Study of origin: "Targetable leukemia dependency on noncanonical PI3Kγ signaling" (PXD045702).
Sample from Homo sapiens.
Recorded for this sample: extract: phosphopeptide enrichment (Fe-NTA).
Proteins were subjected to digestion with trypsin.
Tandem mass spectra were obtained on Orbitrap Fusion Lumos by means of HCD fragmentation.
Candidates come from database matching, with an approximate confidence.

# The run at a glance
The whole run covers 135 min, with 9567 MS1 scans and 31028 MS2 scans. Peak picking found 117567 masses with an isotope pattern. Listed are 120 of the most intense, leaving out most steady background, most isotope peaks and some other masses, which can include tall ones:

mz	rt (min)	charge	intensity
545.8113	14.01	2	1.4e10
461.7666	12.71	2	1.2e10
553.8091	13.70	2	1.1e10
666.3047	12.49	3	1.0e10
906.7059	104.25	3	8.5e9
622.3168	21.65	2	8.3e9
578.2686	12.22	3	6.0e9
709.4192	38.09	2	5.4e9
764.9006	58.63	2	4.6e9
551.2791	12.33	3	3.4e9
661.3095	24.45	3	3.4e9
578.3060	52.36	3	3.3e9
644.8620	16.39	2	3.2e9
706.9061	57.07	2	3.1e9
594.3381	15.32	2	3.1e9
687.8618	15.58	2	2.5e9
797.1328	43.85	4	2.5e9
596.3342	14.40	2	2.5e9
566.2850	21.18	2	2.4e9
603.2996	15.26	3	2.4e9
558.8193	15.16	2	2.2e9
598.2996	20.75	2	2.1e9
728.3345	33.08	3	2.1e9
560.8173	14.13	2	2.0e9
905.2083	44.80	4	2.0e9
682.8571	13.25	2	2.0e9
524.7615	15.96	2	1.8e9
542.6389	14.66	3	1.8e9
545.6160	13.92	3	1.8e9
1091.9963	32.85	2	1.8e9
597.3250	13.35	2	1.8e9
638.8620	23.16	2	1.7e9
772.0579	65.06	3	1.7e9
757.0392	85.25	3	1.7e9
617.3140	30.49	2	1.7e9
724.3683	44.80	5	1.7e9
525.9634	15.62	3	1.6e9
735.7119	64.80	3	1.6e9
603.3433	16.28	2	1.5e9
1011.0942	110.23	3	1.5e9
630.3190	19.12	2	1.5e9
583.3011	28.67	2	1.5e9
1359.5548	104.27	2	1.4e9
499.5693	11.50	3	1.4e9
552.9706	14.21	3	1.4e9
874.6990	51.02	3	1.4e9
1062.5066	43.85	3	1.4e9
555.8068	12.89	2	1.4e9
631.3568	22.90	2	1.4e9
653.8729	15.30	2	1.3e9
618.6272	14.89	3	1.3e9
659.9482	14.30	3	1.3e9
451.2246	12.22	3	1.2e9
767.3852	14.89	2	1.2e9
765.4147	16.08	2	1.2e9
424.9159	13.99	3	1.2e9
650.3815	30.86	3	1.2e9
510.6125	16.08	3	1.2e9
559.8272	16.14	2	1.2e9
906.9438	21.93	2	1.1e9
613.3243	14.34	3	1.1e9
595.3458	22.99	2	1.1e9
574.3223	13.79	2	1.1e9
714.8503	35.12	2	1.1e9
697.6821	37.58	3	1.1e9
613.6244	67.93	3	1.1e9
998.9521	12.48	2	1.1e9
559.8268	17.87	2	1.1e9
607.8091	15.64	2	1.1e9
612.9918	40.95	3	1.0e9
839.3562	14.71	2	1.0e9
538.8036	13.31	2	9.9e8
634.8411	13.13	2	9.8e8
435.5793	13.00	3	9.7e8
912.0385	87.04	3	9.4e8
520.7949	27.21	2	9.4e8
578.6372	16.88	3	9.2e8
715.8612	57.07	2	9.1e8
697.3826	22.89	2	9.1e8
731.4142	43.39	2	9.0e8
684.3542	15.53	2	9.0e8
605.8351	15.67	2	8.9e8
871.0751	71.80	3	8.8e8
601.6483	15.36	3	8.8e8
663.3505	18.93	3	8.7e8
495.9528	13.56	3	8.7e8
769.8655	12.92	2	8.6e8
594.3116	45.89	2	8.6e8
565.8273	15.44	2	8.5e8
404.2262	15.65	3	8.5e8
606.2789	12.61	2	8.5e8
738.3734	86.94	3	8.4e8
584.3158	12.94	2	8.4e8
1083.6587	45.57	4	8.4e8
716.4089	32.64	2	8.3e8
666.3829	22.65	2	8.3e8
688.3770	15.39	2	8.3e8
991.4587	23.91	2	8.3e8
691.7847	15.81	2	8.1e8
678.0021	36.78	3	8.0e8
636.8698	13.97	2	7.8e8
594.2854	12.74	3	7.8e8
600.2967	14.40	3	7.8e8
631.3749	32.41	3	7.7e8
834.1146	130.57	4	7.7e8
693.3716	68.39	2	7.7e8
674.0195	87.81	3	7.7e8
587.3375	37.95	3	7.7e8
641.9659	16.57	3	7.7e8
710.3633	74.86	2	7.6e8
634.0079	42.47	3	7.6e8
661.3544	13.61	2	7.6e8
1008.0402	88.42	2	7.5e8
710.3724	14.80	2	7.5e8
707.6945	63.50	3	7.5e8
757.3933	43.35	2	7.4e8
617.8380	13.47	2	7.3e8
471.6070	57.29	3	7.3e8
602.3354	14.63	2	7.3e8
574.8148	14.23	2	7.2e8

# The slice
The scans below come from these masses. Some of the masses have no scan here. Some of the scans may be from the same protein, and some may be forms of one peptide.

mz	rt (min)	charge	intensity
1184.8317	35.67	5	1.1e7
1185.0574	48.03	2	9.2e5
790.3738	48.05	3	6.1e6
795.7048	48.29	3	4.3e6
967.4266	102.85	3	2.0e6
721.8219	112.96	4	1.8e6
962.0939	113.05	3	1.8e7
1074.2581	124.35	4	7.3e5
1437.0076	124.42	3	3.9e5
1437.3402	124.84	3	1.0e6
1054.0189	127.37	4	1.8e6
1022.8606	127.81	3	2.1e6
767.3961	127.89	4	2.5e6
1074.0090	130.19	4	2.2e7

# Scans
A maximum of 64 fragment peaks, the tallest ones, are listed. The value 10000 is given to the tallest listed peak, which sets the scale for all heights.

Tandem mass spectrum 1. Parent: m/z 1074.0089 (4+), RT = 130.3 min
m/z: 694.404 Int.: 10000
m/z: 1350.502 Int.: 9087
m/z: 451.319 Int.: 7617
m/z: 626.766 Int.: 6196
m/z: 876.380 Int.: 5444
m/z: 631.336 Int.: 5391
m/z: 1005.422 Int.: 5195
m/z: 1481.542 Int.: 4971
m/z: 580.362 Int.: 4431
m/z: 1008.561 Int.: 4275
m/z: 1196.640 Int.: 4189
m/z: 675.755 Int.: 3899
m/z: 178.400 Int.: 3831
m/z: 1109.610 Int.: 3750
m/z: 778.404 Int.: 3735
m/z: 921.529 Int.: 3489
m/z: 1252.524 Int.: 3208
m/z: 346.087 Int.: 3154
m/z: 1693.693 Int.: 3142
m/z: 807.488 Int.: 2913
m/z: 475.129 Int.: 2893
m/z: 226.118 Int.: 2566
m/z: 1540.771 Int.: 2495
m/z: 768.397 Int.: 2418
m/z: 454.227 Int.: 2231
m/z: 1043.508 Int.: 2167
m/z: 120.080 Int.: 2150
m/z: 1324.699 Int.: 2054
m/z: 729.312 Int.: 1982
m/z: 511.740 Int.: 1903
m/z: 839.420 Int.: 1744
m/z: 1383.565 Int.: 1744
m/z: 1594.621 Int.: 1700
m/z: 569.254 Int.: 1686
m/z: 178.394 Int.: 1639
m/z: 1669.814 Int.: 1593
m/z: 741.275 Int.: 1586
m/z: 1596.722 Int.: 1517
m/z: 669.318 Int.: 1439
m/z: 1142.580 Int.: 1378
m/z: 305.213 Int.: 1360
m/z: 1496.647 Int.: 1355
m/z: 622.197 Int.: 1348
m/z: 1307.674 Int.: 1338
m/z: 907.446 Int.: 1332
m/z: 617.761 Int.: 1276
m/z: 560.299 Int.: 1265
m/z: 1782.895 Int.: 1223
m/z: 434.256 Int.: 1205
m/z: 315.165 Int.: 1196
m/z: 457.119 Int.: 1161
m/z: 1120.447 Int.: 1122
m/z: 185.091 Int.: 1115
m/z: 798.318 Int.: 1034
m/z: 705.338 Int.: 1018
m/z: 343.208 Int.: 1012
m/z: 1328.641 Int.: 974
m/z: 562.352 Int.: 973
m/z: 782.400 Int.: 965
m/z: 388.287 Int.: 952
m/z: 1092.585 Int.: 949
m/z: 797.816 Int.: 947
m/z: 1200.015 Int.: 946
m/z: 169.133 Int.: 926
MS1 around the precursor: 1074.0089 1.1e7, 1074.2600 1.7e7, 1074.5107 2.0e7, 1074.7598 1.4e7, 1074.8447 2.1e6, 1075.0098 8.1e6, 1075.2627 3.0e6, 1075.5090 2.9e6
Explained peaks:
| m/z | ion |
|---|---|
| 120.080 | Imm-F |
| 305.213 | whole tag |
| 315.165 | SNL internal |
| 346.087 | DDD internal |
| 434.256 | b1 |
| 451.319 | y1 |
| 475.129 | EDDD internal |
| 560.299 | b3-H3PO4 |
| 562.352 | y2-H2O |
| 580.362 | y2 |
| 631.336 | b4-H3PO4 |
| 694.404 | y3 |
| 729.312 | b4 |
| 778.404 | b5-H3PO4 |
| 807.488 | y4 |
| 876.380 | b5 |
| 907.446 | b6-H3PO4 |
| 921.529 | y5 |
| 1005.422 | b6 |
| 1008.561 | y6 |
| 1092.585 | y7-NH3 |
| 1109.610 | y7 |
| 1120.447 | b7 |
| 1196.640 | y8 |
| 1252.524 | b9-H3PO4 |
| 1307.674 | y9-NH3 |
| 1324.699 | y9 |
| 1350.502 | b9 |
| 1383.565 | b10-H3PO4 |
| 1481.542 | b10 |
| 1496.647 | b11-H3PO4 |
| 1540.771 | y11 |
| 1594.621 | b11 |
| 1669.814 | y12 |
| 1693.693 | b12 |
| 1782.895 | y13 |
Sequences that fit:
- (+304.21)-EGS(+79.97)AFEDDDMLVSTTTSNLLLESEQSTSNLNEK(+304.21), 99%
Source protein: Double-strand-break repair protein rad21 homolog (RAD21, O60216)

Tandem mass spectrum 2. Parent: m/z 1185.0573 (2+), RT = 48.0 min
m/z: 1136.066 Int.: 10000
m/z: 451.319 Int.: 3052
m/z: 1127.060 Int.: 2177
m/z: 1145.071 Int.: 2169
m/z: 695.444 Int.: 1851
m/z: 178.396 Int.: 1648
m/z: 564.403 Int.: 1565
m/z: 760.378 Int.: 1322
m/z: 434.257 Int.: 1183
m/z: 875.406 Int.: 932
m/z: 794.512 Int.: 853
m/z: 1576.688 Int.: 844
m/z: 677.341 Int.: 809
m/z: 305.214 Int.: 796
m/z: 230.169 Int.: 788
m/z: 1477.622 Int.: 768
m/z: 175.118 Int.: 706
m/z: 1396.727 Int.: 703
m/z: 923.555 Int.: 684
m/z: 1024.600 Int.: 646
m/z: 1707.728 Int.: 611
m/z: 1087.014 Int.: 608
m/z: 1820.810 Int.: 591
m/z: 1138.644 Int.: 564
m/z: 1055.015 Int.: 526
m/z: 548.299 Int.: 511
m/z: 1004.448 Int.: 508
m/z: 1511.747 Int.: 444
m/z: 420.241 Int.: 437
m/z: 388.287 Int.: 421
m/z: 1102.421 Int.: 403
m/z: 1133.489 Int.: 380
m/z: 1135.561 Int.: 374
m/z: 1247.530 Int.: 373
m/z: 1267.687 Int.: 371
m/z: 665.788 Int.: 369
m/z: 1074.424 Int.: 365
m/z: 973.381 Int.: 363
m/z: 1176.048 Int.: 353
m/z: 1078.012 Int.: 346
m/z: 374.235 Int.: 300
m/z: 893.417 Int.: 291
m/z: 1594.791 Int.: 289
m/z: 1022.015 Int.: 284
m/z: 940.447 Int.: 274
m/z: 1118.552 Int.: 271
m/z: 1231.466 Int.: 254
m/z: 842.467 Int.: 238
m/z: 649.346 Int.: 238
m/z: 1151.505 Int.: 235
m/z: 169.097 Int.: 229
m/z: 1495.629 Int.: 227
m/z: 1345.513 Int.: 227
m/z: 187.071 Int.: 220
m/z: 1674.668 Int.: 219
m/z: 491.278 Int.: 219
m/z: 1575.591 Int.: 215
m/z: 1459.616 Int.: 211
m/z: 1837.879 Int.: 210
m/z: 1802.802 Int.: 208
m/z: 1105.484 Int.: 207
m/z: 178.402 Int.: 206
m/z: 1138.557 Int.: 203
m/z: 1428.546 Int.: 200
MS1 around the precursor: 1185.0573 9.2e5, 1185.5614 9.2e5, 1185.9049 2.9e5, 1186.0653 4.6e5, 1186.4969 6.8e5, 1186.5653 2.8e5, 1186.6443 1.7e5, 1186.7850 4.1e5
Explained peaks:
| m/z | ion |
|---|---|
| 305.214 | whole tag |
| 434.257 | b1 |
| 451.319 | y1 |
| 548.299 | b2 |
| 564.403 | y2 |
| 649.346 | a3 |
| 677.341 | b3 |
| 695.444 | y3 |
| 760.378 | b4-H3PO4 |
| 794.512 | y4 |
| 875.406 | b5-H3PO4 |
| 923.555 | y5 |
| 973.381 | b5 |
| 1004.448 | b6-H3PO4 |
| 1024.600 | y6 |
| 1074.424 | a6 |
| 1102.421 | b6 |
| 1133.489 | b7-H3PO4 |
| 1136.066 | p-H3PO4(2+) |
| 1138.644 | y7 |
| 1176.048 | p-H2O(2+) |
| 1231.466 | b7 |
| 1247.530 | b8-H3PO4 |
| 1267.687 | y8 |
| 1345.513 | b8 |
| 1396.727 | y9 |
| 1428.546 | b9-H2O |
| 1477.622 | b10-H3PO4 |
| 1511.747 | y10 |
| 1575.591 | b10 |
| 1576.688 | b11-H3PO4 |
| 1594.791 | y11-H3PO4 |
| 1674.668 | b11 |
| 1707.728 | b12-H3PO4 |
| 1820.810 | b13-H3PO4 |
| 1837.879 | y13-H3PO4 |
Sequences that fit:
- (+304.21)-ENET(+79.97)DEENTEVMIK(+304.21), 99%
Source protein: Regulator of nonsense transcripts 2 (UPF2, Q9HAU5)

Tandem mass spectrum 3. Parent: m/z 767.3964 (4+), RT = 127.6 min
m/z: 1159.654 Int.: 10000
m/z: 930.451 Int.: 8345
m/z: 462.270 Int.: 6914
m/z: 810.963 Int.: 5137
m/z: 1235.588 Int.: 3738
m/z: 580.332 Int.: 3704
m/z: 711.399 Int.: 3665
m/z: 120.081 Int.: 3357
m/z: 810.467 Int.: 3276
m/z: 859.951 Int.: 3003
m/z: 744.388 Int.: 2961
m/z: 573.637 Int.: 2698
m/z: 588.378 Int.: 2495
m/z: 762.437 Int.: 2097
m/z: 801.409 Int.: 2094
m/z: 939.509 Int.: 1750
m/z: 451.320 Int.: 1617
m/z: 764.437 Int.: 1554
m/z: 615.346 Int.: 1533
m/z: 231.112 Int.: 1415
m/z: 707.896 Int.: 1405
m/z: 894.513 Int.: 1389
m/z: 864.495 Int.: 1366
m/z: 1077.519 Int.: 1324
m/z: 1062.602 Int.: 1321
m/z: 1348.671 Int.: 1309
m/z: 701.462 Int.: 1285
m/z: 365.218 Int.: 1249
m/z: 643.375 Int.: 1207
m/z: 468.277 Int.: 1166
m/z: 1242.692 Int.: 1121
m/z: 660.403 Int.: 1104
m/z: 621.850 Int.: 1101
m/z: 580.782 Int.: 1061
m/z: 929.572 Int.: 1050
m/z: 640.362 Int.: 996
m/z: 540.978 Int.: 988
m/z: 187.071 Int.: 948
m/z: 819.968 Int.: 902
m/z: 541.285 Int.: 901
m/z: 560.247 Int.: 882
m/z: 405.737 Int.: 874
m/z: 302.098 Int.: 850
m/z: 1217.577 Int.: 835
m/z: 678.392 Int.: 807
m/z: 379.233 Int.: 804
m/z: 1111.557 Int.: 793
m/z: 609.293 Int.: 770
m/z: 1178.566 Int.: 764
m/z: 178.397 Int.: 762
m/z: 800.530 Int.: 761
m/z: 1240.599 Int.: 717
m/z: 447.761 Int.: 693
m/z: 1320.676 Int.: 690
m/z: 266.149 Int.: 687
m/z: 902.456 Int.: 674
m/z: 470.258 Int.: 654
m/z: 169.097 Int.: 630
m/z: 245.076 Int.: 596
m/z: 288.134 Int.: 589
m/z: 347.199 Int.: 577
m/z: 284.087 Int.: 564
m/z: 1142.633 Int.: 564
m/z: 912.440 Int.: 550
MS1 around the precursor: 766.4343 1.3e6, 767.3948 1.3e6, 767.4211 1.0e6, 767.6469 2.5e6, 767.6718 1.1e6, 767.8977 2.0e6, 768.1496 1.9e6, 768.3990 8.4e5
Explained peaks:
| m/z | ion |
|---|---|
| 120.081 | Imm-F |
| 169.097 | PA internal |
| 187.071 | EG internal |
| 266.149 | PPA internal |
| 347.199 | y3 |
| 365.218 | GLPP internal |
| 379.233 | LPPA internal |
| 447.761 | y8(2+) |
| 468.277 | b1 |
| 541.285 | y15(3+) |
| 560.247 | PPALT(+79.97) internal |
| 573.637 | y16(3+) |
| 580.332 | y11(2+) |
| 615.346 | b2 |
| 621.850 | y12-H3PO4(2+) |
| 643.375 | y6-NH3 |
| 660.403 | y6 |
| 678.392 | y13-H3PO4(2+) |
| 744.388 | b3 |
| 762.437 | y15-H3PO4(2+) |
| 801.409 | b4 |
| 810.963 | y16-H3PO4(2+) |
| 859.951 | y16(2+) |
| 894.513 | y8 |
| 902.456 | a5 |
| 912.440 | b5-H2O |
| 930.451 | b5 |
| 1062.602 | y10 |
| 1077.519 | b6 |
| 1142.633 | y11-NH3 |
| 1159.654 | y11 |
| 1178.566 | b7 |
| 1217.577 | b8-H2O |
| 1235.588 | b8 |
| 1242.692 | y12-H3PO4 |
| 1320.676 | a9 |
| 1348.671 | b9 |
Sequences that fit:
- (+304.21)-YFEGEFTGLPPALT(+79.97)PPAPHSLLTAR, 99%
Source protein: Serine/threonine-protein kinase N3 (PKN3, Q6P5Z2)
Likely interfering peptide: (+304.21)-AYTAVEGDEVSLLEGEAVEVIHK(+304.21) (4+, m/z 767.42): y1 451.320, y2 588.378, b3 640.362, y3 701.462, b4 711.399, y4 800.530, b5 810.467, y5 929.572, b6 939.509, b8 1111.557, b9 1240.599

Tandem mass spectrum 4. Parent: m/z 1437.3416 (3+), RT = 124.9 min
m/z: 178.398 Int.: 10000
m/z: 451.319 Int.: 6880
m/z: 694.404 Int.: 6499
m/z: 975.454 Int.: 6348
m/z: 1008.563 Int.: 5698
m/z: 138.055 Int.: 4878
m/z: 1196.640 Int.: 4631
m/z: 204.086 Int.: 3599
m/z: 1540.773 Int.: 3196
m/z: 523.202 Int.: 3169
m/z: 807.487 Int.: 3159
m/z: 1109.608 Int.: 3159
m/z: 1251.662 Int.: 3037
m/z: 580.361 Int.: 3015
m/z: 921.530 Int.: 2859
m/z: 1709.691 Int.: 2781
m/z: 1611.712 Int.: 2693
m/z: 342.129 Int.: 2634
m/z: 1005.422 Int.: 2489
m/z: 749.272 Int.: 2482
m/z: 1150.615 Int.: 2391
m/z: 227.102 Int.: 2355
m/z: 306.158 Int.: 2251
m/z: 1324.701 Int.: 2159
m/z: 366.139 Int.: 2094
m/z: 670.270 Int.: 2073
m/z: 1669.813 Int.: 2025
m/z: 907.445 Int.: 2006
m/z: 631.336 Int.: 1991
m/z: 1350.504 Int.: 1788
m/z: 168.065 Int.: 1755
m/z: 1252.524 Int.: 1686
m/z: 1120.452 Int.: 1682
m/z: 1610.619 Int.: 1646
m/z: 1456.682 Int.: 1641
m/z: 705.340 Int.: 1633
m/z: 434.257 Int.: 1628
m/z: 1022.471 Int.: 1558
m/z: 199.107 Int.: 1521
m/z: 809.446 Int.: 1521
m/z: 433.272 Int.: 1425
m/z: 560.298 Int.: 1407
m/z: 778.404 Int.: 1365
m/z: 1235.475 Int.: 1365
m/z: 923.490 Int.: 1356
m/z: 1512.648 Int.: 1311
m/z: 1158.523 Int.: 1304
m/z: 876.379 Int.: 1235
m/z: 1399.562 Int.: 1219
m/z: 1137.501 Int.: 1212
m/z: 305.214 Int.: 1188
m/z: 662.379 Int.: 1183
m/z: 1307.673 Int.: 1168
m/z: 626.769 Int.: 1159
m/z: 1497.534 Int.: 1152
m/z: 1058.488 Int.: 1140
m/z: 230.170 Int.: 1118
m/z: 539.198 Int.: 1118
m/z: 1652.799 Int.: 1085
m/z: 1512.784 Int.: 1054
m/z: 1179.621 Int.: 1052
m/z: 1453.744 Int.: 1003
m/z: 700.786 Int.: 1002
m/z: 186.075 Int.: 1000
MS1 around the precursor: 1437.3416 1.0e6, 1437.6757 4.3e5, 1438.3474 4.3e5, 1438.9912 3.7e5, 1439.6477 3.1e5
Explained peaks:
| m/z | ion |
|---|---|
| 305.214 | whole tag |
| 434.257 | b1 |
| 451.319 | y1 |
| 560.298 | b3-H3PO4 |
| 580.361 | y2 |
| 631.336 | b4-H3PO4 |
| 694.404 | y3 |
| 778.404 | b5-H3PO4 |
| 807.487 | y4 |
| 876.379 | b5 |
| 907.445 | b6-H3PO4 |
| 921.530 | y5 |
| 1005.422 | b6 |
| 1008.563 | y6 |
| 1022.471 | b7-H3PO4 |
| 1109.608 | y7 |
| 1120.452 | b7 |
| 1137.501 | b8-H3PO4 |
| 1179.621 | y8-NH3 |
| 1196.640 | y8 |
| 1235.475 | b8 |
| 1252.524 | b9-H3PO4 |
| 1307.673 | y9-NH3 |
| 1324.701 | y9 |
| 1350.504 | b9 |
| 1399.562 | b10-H3PO4 |
| 1453.744 | y10 |
| 1497.534 | b10 |
| 1512.648 | b11-H3PO4 |
| 1540.773 | y11 |
| 1610.619 | b11 |
| 1611.712 | b12-H3PO4 |
| 1652.799 | y27(2+) |
| 1669.813 | y12 |
| 1709.691 | b12 |
Sequences that fit:
- (+304.21)-EGS(+79.97)AFEDDDM(+15.99)LVSTTTSNLLLESEQSTSNLNEK(+304.21) with an M+1 precursor, 98%
Source protein: Double-strand-break repair protein rad21 homolog (RAD21, O60216)

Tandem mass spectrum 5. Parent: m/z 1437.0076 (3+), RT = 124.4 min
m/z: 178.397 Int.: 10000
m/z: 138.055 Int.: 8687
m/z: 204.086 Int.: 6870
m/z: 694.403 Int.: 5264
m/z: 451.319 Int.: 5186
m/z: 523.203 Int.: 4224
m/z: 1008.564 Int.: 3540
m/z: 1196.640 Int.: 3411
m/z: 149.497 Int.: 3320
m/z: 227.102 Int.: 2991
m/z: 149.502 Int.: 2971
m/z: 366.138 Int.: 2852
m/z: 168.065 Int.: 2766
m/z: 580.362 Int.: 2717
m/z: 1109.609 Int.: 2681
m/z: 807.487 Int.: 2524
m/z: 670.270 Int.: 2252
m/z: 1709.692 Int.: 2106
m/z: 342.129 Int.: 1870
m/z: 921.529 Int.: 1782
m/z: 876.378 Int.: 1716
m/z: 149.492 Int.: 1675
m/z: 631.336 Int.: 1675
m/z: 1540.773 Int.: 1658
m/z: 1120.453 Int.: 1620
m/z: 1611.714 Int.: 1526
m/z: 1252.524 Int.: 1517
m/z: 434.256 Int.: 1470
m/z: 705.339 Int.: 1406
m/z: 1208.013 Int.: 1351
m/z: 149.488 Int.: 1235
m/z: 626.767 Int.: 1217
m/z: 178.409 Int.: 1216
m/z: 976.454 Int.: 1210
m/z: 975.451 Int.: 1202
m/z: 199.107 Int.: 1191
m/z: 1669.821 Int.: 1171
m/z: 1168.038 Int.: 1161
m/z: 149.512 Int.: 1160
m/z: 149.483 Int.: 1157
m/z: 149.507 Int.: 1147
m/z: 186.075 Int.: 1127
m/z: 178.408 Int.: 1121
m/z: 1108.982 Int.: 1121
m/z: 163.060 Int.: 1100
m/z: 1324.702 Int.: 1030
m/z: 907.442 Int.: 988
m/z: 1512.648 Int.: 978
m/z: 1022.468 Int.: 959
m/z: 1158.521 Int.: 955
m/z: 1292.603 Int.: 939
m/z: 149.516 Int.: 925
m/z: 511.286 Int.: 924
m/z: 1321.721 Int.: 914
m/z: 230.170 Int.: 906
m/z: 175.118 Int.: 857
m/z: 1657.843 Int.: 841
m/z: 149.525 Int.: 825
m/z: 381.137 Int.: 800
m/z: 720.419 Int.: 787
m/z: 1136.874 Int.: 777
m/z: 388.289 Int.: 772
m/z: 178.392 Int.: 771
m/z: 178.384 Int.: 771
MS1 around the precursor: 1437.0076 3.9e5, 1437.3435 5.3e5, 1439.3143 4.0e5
Compared with scan 1, this peptide measures about 15.99 Da heavier. Shared peaks include that scan's y4, y5, y6, y7, y8, y9, y11 and y12. Moved by the same mass: that scan's b12 to 1709.692.
Explained peaks:
| m/z | ion |
|---|---|
| 434.256 | b1 |
| 451.319 | y1 |
| 580.362 | y2 |
| 631.336 | b4-H3PO4 |
| 694.403 | y3 |
| 807.487 | y4 |
| 876.378 | b5 |
| 907.442 | b6-H3PO4 |
| 921.529 | y5 |
| 1008.564 | y6 |
| 1022.468 | b7-H3PO4 |
| 1109.609 | y7 |
| 1120.453 | b7 |
| 1196.640 | y8 |
| 1252.524 | b9-H3PO4 |
| 1324.702 | y9 |
| 1512.648 | b11-H3PO4 |
| 1540.773 | y11 |
| 1611.714 | b12-H3PO4 |
| 1669.821 | y12 |
| 1709.692 | b12 |
Sequences that fit:
- (+304.21)-EGS(+79.97)AFEDDDM(+15.99)LVSTTTSNLLLESEQSTSNLNEK(+304.21), 99%
Source protein: Double-strand-break repair protein rad21 homolog (RAD21, O60216)

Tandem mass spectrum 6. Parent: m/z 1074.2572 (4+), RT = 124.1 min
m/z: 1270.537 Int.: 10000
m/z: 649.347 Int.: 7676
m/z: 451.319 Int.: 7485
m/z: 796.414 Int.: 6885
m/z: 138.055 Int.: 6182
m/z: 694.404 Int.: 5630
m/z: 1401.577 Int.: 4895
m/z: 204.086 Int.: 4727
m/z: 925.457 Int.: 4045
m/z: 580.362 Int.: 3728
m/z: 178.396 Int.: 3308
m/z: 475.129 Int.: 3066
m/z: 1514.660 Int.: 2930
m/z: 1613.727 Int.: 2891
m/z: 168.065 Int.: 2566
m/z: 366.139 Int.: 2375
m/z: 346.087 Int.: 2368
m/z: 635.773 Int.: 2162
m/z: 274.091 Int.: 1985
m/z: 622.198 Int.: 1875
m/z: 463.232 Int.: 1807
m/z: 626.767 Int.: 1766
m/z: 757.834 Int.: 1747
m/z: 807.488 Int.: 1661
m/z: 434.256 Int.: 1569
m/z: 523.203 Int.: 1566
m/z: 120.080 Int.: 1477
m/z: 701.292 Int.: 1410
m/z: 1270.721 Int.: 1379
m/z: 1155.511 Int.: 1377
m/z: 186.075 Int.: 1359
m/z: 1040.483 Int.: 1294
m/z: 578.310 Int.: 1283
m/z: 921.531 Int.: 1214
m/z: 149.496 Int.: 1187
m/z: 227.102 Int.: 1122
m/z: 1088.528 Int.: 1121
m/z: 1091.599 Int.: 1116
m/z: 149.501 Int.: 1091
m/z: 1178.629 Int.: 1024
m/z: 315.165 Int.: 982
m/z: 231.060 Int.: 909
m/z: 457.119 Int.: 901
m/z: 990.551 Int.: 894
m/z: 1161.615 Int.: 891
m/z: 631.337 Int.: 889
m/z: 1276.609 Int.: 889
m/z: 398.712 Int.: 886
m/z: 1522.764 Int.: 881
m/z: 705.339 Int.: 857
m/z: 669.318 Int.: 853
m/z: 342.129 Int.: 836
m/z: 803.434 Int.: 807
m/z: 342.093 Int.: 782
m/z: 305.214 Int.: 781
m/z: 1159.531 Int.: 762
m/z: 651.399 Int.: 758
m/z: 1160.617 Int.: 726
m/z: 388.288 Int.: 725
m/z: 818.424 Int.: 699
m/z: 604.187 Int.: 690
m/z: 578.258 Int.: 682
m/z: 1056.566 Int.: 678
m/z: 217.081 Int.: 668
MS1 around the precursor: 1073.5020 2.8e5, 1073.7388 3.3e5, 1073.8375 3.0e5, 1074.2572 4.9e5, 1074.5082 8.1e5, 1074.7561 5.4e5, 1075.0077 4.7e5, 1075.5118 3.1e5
Explained peaks:
| m/z | ion |
|---|---|
| 120.080 | Imm-F |
| 217.081 | ES internal |
| 231.060 | DD internal |
| 305.214 | whole tag |
| 315.165 | SNL internal |
| 346.087 | DDD internal |
| 434.256 | b1 |
| 451.319 | y1 |
| 475.129 | EDDD internal |
| 578.310 | b3 |
| 580.362 | y2 |
| 631.337 | b4-H2O |
| 649.347 | b4 |
| 694.404 | y3 |
| 796.414 | b5 |
| 807.488 | y4 |
| 921.531 | y5 |
| 925.457 | b6 |
| 990.551 | y6-H3PO4 |
| 1040.483 | b7 |
| 1088.528 | y6 |
| 1091.599 | y7-H3PO4 |
| 1155.511 | b8 |
| 1178.629 | y8-H3PO4 |
| 1270.537 | b9 |
| 1276.609 | y8 |
| 1401.577 | b10 |
| 1514.660 | b11 |
| 1522.764 | y11-H3PO4 |
| 1613.727 | b12 |
Sequences that fit:
- (+304.21)-EGSAFEDDDMLVSTTTSNLLLESEQSTS(+79.97)NLNEK(+304.21) with an M+1 precursor, 85%
- (+304.21)-EGSAFEDDDMLVSTTTSN(+0.98)LLLESEQSTS(+79.97)NLNEK(+304.21), 10%
The extra dalton could be deamidation or an isotope peak.
Source protein: Double-strand-break repair protein rad21 homolog (RAD21, O60216)

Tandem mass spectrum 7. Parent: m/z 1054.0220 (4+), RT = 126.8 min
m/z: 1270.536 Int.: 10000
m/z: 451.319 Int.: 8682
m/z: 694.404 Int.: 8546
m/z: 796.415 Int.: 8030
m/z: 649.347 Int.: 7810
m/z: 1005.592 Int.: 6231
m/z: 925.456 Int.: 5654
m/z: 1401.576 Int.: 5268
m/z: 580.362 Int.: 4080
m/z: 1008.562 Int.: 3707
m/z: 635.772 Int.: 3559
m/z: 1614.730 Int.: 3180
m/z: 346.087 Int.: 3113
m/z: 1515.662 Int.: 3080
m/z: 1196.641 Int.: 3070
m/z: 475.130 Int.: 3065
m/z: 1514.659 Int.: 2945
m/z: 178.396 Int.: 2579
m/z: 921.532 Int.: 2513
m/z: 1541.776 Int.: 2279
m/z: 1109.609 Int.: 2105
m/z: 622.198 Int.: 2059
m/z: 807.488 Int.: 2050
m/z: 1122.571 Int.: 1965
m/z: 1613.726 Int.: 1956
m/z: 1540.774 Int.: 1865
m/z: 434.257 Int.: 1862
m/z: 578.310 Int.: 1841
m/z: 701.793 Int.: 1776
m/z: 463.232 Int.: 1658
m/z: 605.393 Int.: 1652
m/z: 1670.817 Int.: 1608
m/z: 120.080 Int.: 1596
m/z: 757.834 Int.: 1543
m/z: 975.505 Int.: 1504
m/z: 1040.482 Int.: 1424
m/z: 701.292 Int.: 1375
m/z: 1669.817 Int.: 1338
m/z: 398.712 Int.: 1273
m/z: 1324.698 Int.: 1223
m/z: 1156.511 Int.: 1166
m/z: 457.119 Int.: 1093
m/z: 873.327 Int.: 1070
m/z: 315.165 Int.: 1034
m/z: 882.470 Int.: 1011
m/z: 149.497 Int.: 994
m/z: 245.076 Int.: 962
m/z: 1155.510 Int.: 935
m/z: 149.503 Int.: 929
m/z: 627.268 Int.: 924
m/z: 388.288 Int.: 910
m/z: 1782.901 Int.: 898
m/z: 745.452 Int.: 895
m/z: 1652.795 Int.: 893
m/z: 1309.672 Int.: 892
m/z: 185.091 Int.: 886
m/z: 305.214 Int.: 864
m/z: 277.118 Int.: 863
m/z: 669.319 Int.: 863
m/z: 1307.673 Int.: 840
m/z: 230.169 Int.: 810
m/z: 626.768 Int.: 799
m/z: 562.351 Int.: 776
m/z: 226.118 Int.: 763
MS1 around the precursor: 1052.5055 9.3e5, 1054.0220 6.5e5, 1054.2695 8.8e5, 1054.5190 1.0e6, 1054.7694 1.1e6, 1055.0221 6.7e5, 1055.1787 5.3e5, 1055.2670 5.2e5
Against scan 1, the neutral mass is about 79.95 Da lighter. Recurring here: that scan's y5, y6, y7, y8, y9, y11, y12 and y13. Moved by the same mass: scan 1's b5 to 796.415, b6 to 925.456, b7 to 1040.482, b9 to 1270.536, b10 to 1401.576.
Explained peaks:
| m/z | ion |
|---|---|
| 120.080 | Imm-F |
| 245.076 | ED internal |
| 277.118 | FE internal |
| 305.214 | whole tag |
| 315.165 | SNL internal |
| 346.087 | DDD internal |
| 434.257 | b1 |
| 451.319 | y1 |
| 475.130 | EDDD internal |
| 562.351 | y2-H2O |
| 578.310 | b3 |
| 580.362 | y2 |
| 649.347 | b4 |
| 694.404 | y3 |
| 796.415 | b5 |
| 807.488 | y4 |
| 921.532 | y5 |
| 925.456 | b6 |
| 1008.562 | y6 |
| 1040.482 | b7 |
| 1109.609 | y7 |
| 1155.510 | b8 |
| 1156.511 | b8 iso1 |
| 1196.641 | y8 |
| 1270.536 | b9 |
| 1307.673 | y9-NH3 |
| 1324.698 | y9 |
| 1401.576 | b10 |
| 1514.659 | b11 |
| 1515.662 | b11 iso1 |
| 1540.774 | y11 |
| 1541.776 | y11 iso1 |
| 1613.726 | b12 |
| 1614.730 | b12 iso1 |
| 1652.795 | y12-NH3 |
| 1669.817 | y12 |
| 1670.817 | y12 iso1 |
| 1782.901 | y13 |
Sequences that fit:
- (+304.21)-EGSAFEDDDMLVSTTTSNLLLESEQSTSNLNEK(+304.21), 99%
Source protein: Double-strand-break repair protein rad21 homolog (RAD21, O60216)

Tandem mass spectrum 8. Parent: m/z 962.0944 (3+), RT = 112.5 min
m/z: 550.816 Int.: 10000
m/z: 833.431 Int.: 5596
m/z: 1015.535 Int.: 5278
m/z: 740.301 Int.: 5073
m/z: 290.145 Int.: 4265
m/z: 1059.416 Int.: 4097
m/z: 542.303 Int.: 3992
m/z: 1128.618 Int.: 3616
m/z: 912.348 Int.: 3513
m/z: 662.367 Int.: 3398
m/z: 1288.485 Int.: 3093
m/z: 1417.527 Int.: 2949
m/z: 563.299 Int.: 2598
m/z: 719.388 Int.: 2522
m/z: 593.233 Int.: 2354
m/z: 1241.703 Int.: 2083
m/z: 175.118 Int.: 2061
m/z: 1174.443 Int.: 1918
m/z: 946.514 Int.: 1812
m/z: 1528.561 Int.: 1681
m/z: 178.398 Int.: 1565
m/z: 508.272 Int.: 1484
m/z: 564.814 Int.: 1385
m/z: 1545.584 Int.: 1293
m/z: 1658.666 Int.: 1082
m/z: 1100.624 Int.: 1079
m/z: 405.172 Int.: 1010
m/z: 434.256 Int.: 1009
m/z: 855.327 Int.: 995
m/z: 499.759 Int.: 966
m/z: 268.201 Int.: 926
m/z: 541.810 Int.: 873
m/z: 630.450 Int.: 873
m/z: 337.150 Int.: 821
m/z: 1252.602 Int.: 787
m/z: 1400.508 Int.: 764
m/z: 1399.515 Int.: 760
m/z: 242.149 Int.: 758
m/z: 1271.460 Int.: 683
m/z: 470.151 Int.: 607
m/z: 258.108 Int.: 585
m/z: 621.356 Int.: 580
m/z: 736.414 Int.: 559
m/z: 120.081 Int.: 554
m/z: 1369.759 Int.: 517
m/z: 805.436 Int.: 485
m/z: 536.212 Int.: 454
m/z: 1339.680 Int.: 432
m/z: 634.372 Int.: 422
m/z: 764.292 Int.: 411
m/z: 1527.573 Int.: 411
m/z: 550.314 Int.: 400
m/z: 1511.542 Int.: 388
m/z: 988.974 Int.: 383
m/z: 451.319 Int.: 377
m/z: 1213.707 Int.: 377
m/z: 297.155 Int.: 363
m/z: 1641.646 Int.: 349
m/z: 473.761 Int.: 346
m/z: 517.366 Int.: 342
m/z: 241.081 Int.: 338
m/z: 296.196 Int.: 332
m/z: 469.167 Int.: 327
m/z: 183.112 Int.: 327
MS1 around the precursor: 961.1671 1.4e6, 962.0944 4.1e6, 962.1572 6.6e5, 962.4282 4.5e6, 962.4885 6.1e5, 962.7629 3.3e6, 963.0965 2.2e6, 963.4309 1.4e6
Explained peaks:
| m/z | ion |
|---|---|
| 120.081 | Imm-F |
| 175.118 | y1 |
| 242.149 | LQ internal |
| 258.108 | QE internal |
| 290.145 | y2 |
| 405.172 | y3 |
| 434.256 | b1 |
| 536.212 | y4 |
| 563.299 | b2 |
| 593.233 | y5 |
| 634.372 | a3 |
| 662.367 | b3 |
| 719.388 | b4 |
| 740.301 | y6 |
| 764.292 | y13-H2O(2+) |
| 805.436 | a5 |
| 833.431 | b5 |
| 855.327 | y7 |
| 912.348 | y8 |
| 946.514 | b6 |
| 1015.535 | b7-H3PO4 |
| 1059.416 | y9 |
| 1128.618 | b8-H3PO4 |
| 1174.443 | y10 |
| 1241.703 | b9-H3PO4 |
| 1271.460 | y11-NH3 |
| 1288.485 | y11 |
| 1339.680 | b9 |
| 1369.759 | b10-H3PO4 |
| 1399.515 | y12-H2O |
| 1400.508 | y12-NH3 |
| 1417.527 | y12 |
| 1527.573 | y13-H2O |
| 1528.561 | y13-NH3 |
| 1545.584 | y13 |
| 1641.646 | y14-NH3 |
| 1658.666 | y14 |
Sequences that fit:
- (+304.21)-EEVGNIS(+79.97)ILQENDFGDFGMDDR, 99%
Source protein: Double-strand-break repair protein rad21 homolog (RAD21, O60216)

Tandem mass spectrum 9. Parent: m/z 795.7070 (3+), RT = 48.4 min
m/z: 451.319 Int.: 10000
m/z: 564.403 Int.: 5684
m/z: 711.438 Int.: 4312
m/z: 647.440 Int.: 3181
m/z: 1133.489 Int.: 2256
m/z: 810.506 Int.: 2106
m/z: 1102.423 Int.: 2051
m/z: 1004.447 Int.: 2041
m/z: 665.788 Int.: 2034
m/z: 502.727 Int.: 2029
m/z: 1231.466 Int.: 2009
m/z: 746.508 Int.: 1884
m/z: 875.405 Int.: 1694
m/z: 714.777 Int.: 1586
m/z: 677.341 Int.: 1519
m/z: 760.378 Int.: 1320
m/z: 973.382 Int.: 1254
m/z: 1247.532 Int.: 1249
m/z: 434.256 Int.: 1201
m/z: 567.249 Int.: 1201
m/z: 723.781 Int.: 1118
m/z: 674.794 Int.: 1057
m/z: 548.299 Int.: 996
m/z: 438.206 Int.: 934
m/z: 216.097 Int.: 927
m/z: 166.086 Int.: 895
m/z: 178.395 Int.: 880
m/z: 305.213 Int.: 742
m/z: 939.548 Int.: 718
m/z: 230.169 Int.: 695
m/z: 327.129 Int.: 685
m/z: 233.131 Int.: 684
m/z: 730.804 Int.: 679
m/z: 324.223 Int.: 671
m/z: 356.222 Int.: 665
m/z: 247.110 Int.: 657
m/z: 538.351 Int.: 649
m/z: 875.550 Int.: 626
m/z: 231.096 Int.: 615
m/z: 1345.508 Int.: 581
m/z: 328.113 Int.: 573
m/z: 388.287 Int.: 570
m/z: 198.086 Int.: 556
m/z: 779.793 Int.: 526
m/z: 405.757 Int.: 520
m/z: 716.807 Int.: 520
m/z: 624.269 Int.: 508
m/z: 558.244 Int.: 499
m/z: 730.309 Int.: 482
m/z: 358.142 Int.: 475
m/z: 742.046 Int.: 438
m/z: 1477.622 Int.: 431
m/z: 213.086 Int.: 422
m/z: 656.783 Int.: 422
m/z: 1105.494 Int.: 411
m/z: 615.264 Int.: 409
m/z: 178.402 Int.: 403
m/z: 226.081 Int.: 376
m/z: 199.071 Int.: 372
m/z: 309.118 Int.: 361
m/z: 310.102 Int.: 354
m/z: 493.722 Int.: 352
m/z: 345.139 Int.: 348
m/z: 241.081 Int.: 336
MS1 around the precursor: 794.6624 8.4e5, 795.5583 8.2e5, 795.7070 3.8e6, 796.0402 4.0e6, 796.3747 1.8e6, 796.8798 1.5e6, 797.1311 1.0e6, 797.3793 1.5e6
Against scan 2, this peptide measures about 16.00 Da heavier. Recurring here: that scan's b2, b3, b5, b6, b7, b8, y1 and y2. Shifted by that mass: scan 2's y3 to 711.438, y4 to 810.506, y5 to 939.548.
Explained peaks:
| m/z | ion |
|---|---|
| 198.086 | NT-H2O internal |
| 213.086 | TE-H2O internal |
| 216.097 | NT internal |
| 231.096 | TE internal |
| 247.110 | VM(+15.99) internal |
| 305.213 | whole tag |
| 324.223 | y3-CH4SO(2+) |
| 327.129 | ENT-H2O internal |
| 345.139 | ENT internal |
| 356.222 | y3(2+) |
| 405.757 | y4(2+) |
| 434.256 | b1 |
| 451.319 | y1 |
| 548.299 | b2 |
| 564.403 | y2 |
| 647.440 | y3-CH4SO |
| 677.341 | b3 |
| 711.438 | y3 |
| 746.508 | y4-CH4SO |
| 760.378 | b4-H3PO4 |
| 810.506 | y4 |
| 875.405 | b5-H3PO4 |
| 875.550 | y5-CH4SO |
| 939.548 | y5 |
| 973.382 | b5 |
| 1004.447 | b6-H3PO4 |
| 1102.423 | b6 |
| 1133.489 | b7-H3PO4 |
| 1231.466 | b7 |
| 1247.532 | b8-H3PO4 |
| 1345.508 | b8 |
| 1477.622 | b10-H3PO4 |
Sequences that fit:
- (+304.21)-ENET(+79.97)DEENTEVM(+15.99)IK(+304.21), 99%
Source protein: Regulator of nonsense transcripts 2 (UPF2, Q9HAU5)

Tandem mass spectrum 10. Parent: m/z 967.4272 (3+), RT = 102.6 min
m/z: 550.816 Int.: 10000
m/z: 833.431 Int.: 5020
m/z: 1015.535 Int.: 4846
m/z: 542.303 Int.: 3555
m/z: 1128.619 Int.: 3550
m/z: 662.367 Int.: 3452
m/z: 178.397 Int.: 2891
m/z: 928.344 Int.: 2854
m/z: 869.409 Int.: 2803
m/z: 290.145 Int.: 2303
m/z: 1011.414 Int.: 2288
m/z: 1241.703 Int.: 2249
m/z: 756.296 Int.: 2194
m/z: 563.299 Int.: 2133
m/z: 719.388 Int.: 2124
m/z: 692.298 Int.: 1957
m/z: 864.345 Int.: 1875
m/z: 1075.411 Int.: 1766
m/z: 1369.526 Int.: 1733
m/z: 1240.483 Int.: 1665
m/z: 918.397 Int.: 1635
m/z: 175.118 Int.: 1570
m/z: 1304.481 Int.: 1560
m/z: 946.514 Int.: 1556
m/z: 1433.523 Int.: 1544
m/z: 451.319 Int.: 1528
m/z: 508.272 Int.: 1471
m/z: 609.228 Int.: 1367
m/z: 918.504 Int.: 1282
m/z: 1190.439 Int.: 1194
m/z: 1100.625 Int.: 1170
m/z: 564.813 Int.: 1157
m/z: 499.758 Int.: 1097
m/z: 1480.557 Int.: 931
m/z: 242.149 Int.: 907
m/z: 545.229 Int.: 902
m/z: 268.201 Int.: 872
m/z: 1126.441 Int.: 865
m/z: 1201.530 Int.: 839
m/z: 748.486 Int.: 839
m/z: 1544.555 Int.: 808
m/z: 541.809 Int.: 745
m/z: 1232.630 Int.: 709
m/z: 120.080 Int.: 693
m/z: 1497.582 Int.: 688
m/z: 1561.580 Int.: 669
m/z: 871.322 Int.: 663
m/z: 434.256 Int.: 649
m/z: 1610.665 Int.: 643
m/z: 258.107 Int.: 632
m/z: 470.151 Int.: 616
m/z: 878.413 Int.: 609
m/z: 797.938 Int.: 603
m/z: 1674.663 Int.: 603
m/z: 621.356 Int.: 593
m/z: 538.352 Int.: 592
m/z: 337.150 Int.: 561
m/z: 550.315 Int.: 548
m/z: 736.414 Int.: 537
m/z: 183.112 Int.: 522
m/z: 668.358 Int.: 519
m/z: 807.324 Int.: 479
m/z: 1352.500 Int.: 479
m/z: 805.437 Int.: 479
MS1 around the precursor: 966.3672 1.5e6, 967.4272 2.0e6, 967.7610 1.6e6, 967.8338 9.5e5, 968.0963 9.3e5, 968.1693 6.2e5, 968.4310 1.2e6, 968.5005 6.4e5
Against scan 8, this peptide measures about 16.00 Da heavier. The peaks in common include scan 8's b1, b2, b3, b4, b5, b6, y1 and y2. Moved by the same mass: scan 8's y5 to 609.228, y6 to 756.296, y7 to 871.322, y8 to 928.344, y9 to 1075.411.
Explained peaks:
| m/z | ion |
|---|---|
| 120.080 | Imm-F |
| 175.118 | y1 |
| 242.149 | LQ internal |
| 258.107 | QE internal |
| 290.145 | y2 |
| 434.256 | b1 |
| 545.229 | y5-CH4SO |
| 563.299 | b2 |
| 609.228 | y5 |
| 662.367 | b3 |
| 692.298 | y6-CH4SO |
| 719.388 | b4 |
| 756.296 | y6 |
| 805.437 | a5 |
| 807.324 | y7-CH4SO |
| 833.431 | b5 |
| 864.345 | y8-CH4SO |
| 871.322 | y7 |
| 928.344 | y8 |
| 946.514 | b6 |
| 1011.414 | y9-CH4SO |
| 1015.535 | b7-H3PO4 |
| 1075.411 | y9 |
| 1126.441 | y10-CH4SO |
| 1128.619 | b8-H3PO4 |
| 1190.439 | y10 |
| 1240.483 | y11-CH4SO |
| 1241.703 | b9-H3PO4 |
| 1304.481 | y11 |
| 1369.526 | y12-CH4SO |
| 1433.523 | y12 |
| 1497.582 | y13-CH4SO |
| 1544.555 | y13-NH3 |
| 1561.580 | y13 |
| 1610.665 | y14-CH4SO |
| 1674.663 | y14 |
Sequences that fit:
- (+304.21)-EEVGNIS(+79.97)ILQENDFGDFGM(+15.99)DDR, 99%
Source protein: Double-strand-break repair protein rad21 homolog (RAD21, O60216)

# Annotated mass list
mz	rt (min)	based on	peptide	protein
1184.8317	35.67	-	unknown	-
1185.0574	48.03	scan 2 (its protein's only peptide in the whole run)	(+304.21)-ENET(+79.97)DEENTEVMIK(+304.21)	UPF2 (rests on one peptide)
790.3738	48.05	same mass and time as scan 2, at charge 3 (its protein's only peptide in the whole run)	(+304.21)-ENET(+79.97)DEENTEVMIK(+304.21)	UPF2 (rests on one peptide)
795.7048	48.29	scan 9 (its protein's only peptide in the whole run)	(+304.21)-ENET(+79.97)DEENTEVM(+15.99)IK(+304.21)	UPF2 (rests on one peptide)
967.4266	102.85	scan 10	(+304.21)-EEVGNIS(+79.97)ILQENDFGDFGM(+15.99)DDR	RAD21
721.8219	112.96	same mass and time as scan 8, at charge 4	(+304.21)-EEVGNIS(+79.97)ILQENDFGDFGMDDR	RAD21
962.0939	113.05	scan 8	(+304.21)-EEVGNIS(+79.97)ILQENDFGDFGMDDR	RAD21
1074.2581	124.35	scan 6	(+304.21)-EGSAFEDDDMLVSTTTSNLLLESEQSTS(+79.97)NLNEK(+304.21) with an M+1 precursor	RAD21
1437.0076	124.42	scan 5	(+304.21)-EGS(+79.97)AFEDDDM(+15.99)LVSTTTSNLLLESEQSTSNLNEK(+304.21)	RAD21
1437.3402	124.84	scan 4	(+304.21)-EGS(+79.97)AFEDDDM(+15.99)LVSTTTSNLLLESEQSTSNLNEK(+304.21) with an M+1 precursor	RAD21
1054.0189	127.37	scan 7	(+304.21)-EGSAFEDDDMLVSTTTSNLLLESEQSTSNLNEK(+304.21)	RAD21
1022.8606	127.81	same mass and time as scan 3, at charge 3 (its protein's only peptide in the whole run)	(+304.21)-YFEGEFTGLPPALT(+79.97)PPAPHSLLTAR	PKN3 (rests on one peptide)
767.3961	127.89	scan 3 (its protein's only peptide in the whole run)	(+304.21)-YFEGEFTGLPPALT(+79.97)PPAPHSLLTAR	PKN3 (rests on one peptide)
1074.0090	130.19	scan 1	(+304.21)-EGS(+79.97)AFEDDDMLVSTTTSNLLLESEQSTSNLNEK(+304.21)	RAD21

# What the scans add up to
- Scans 1, 4, 5, 6, 7, 8 and 10: 2 peptides of Double-strand-break repair protein rad21 homolog (RAD21, O60216). These scans cover residues 147-168 and 173-205 of its 631 residues.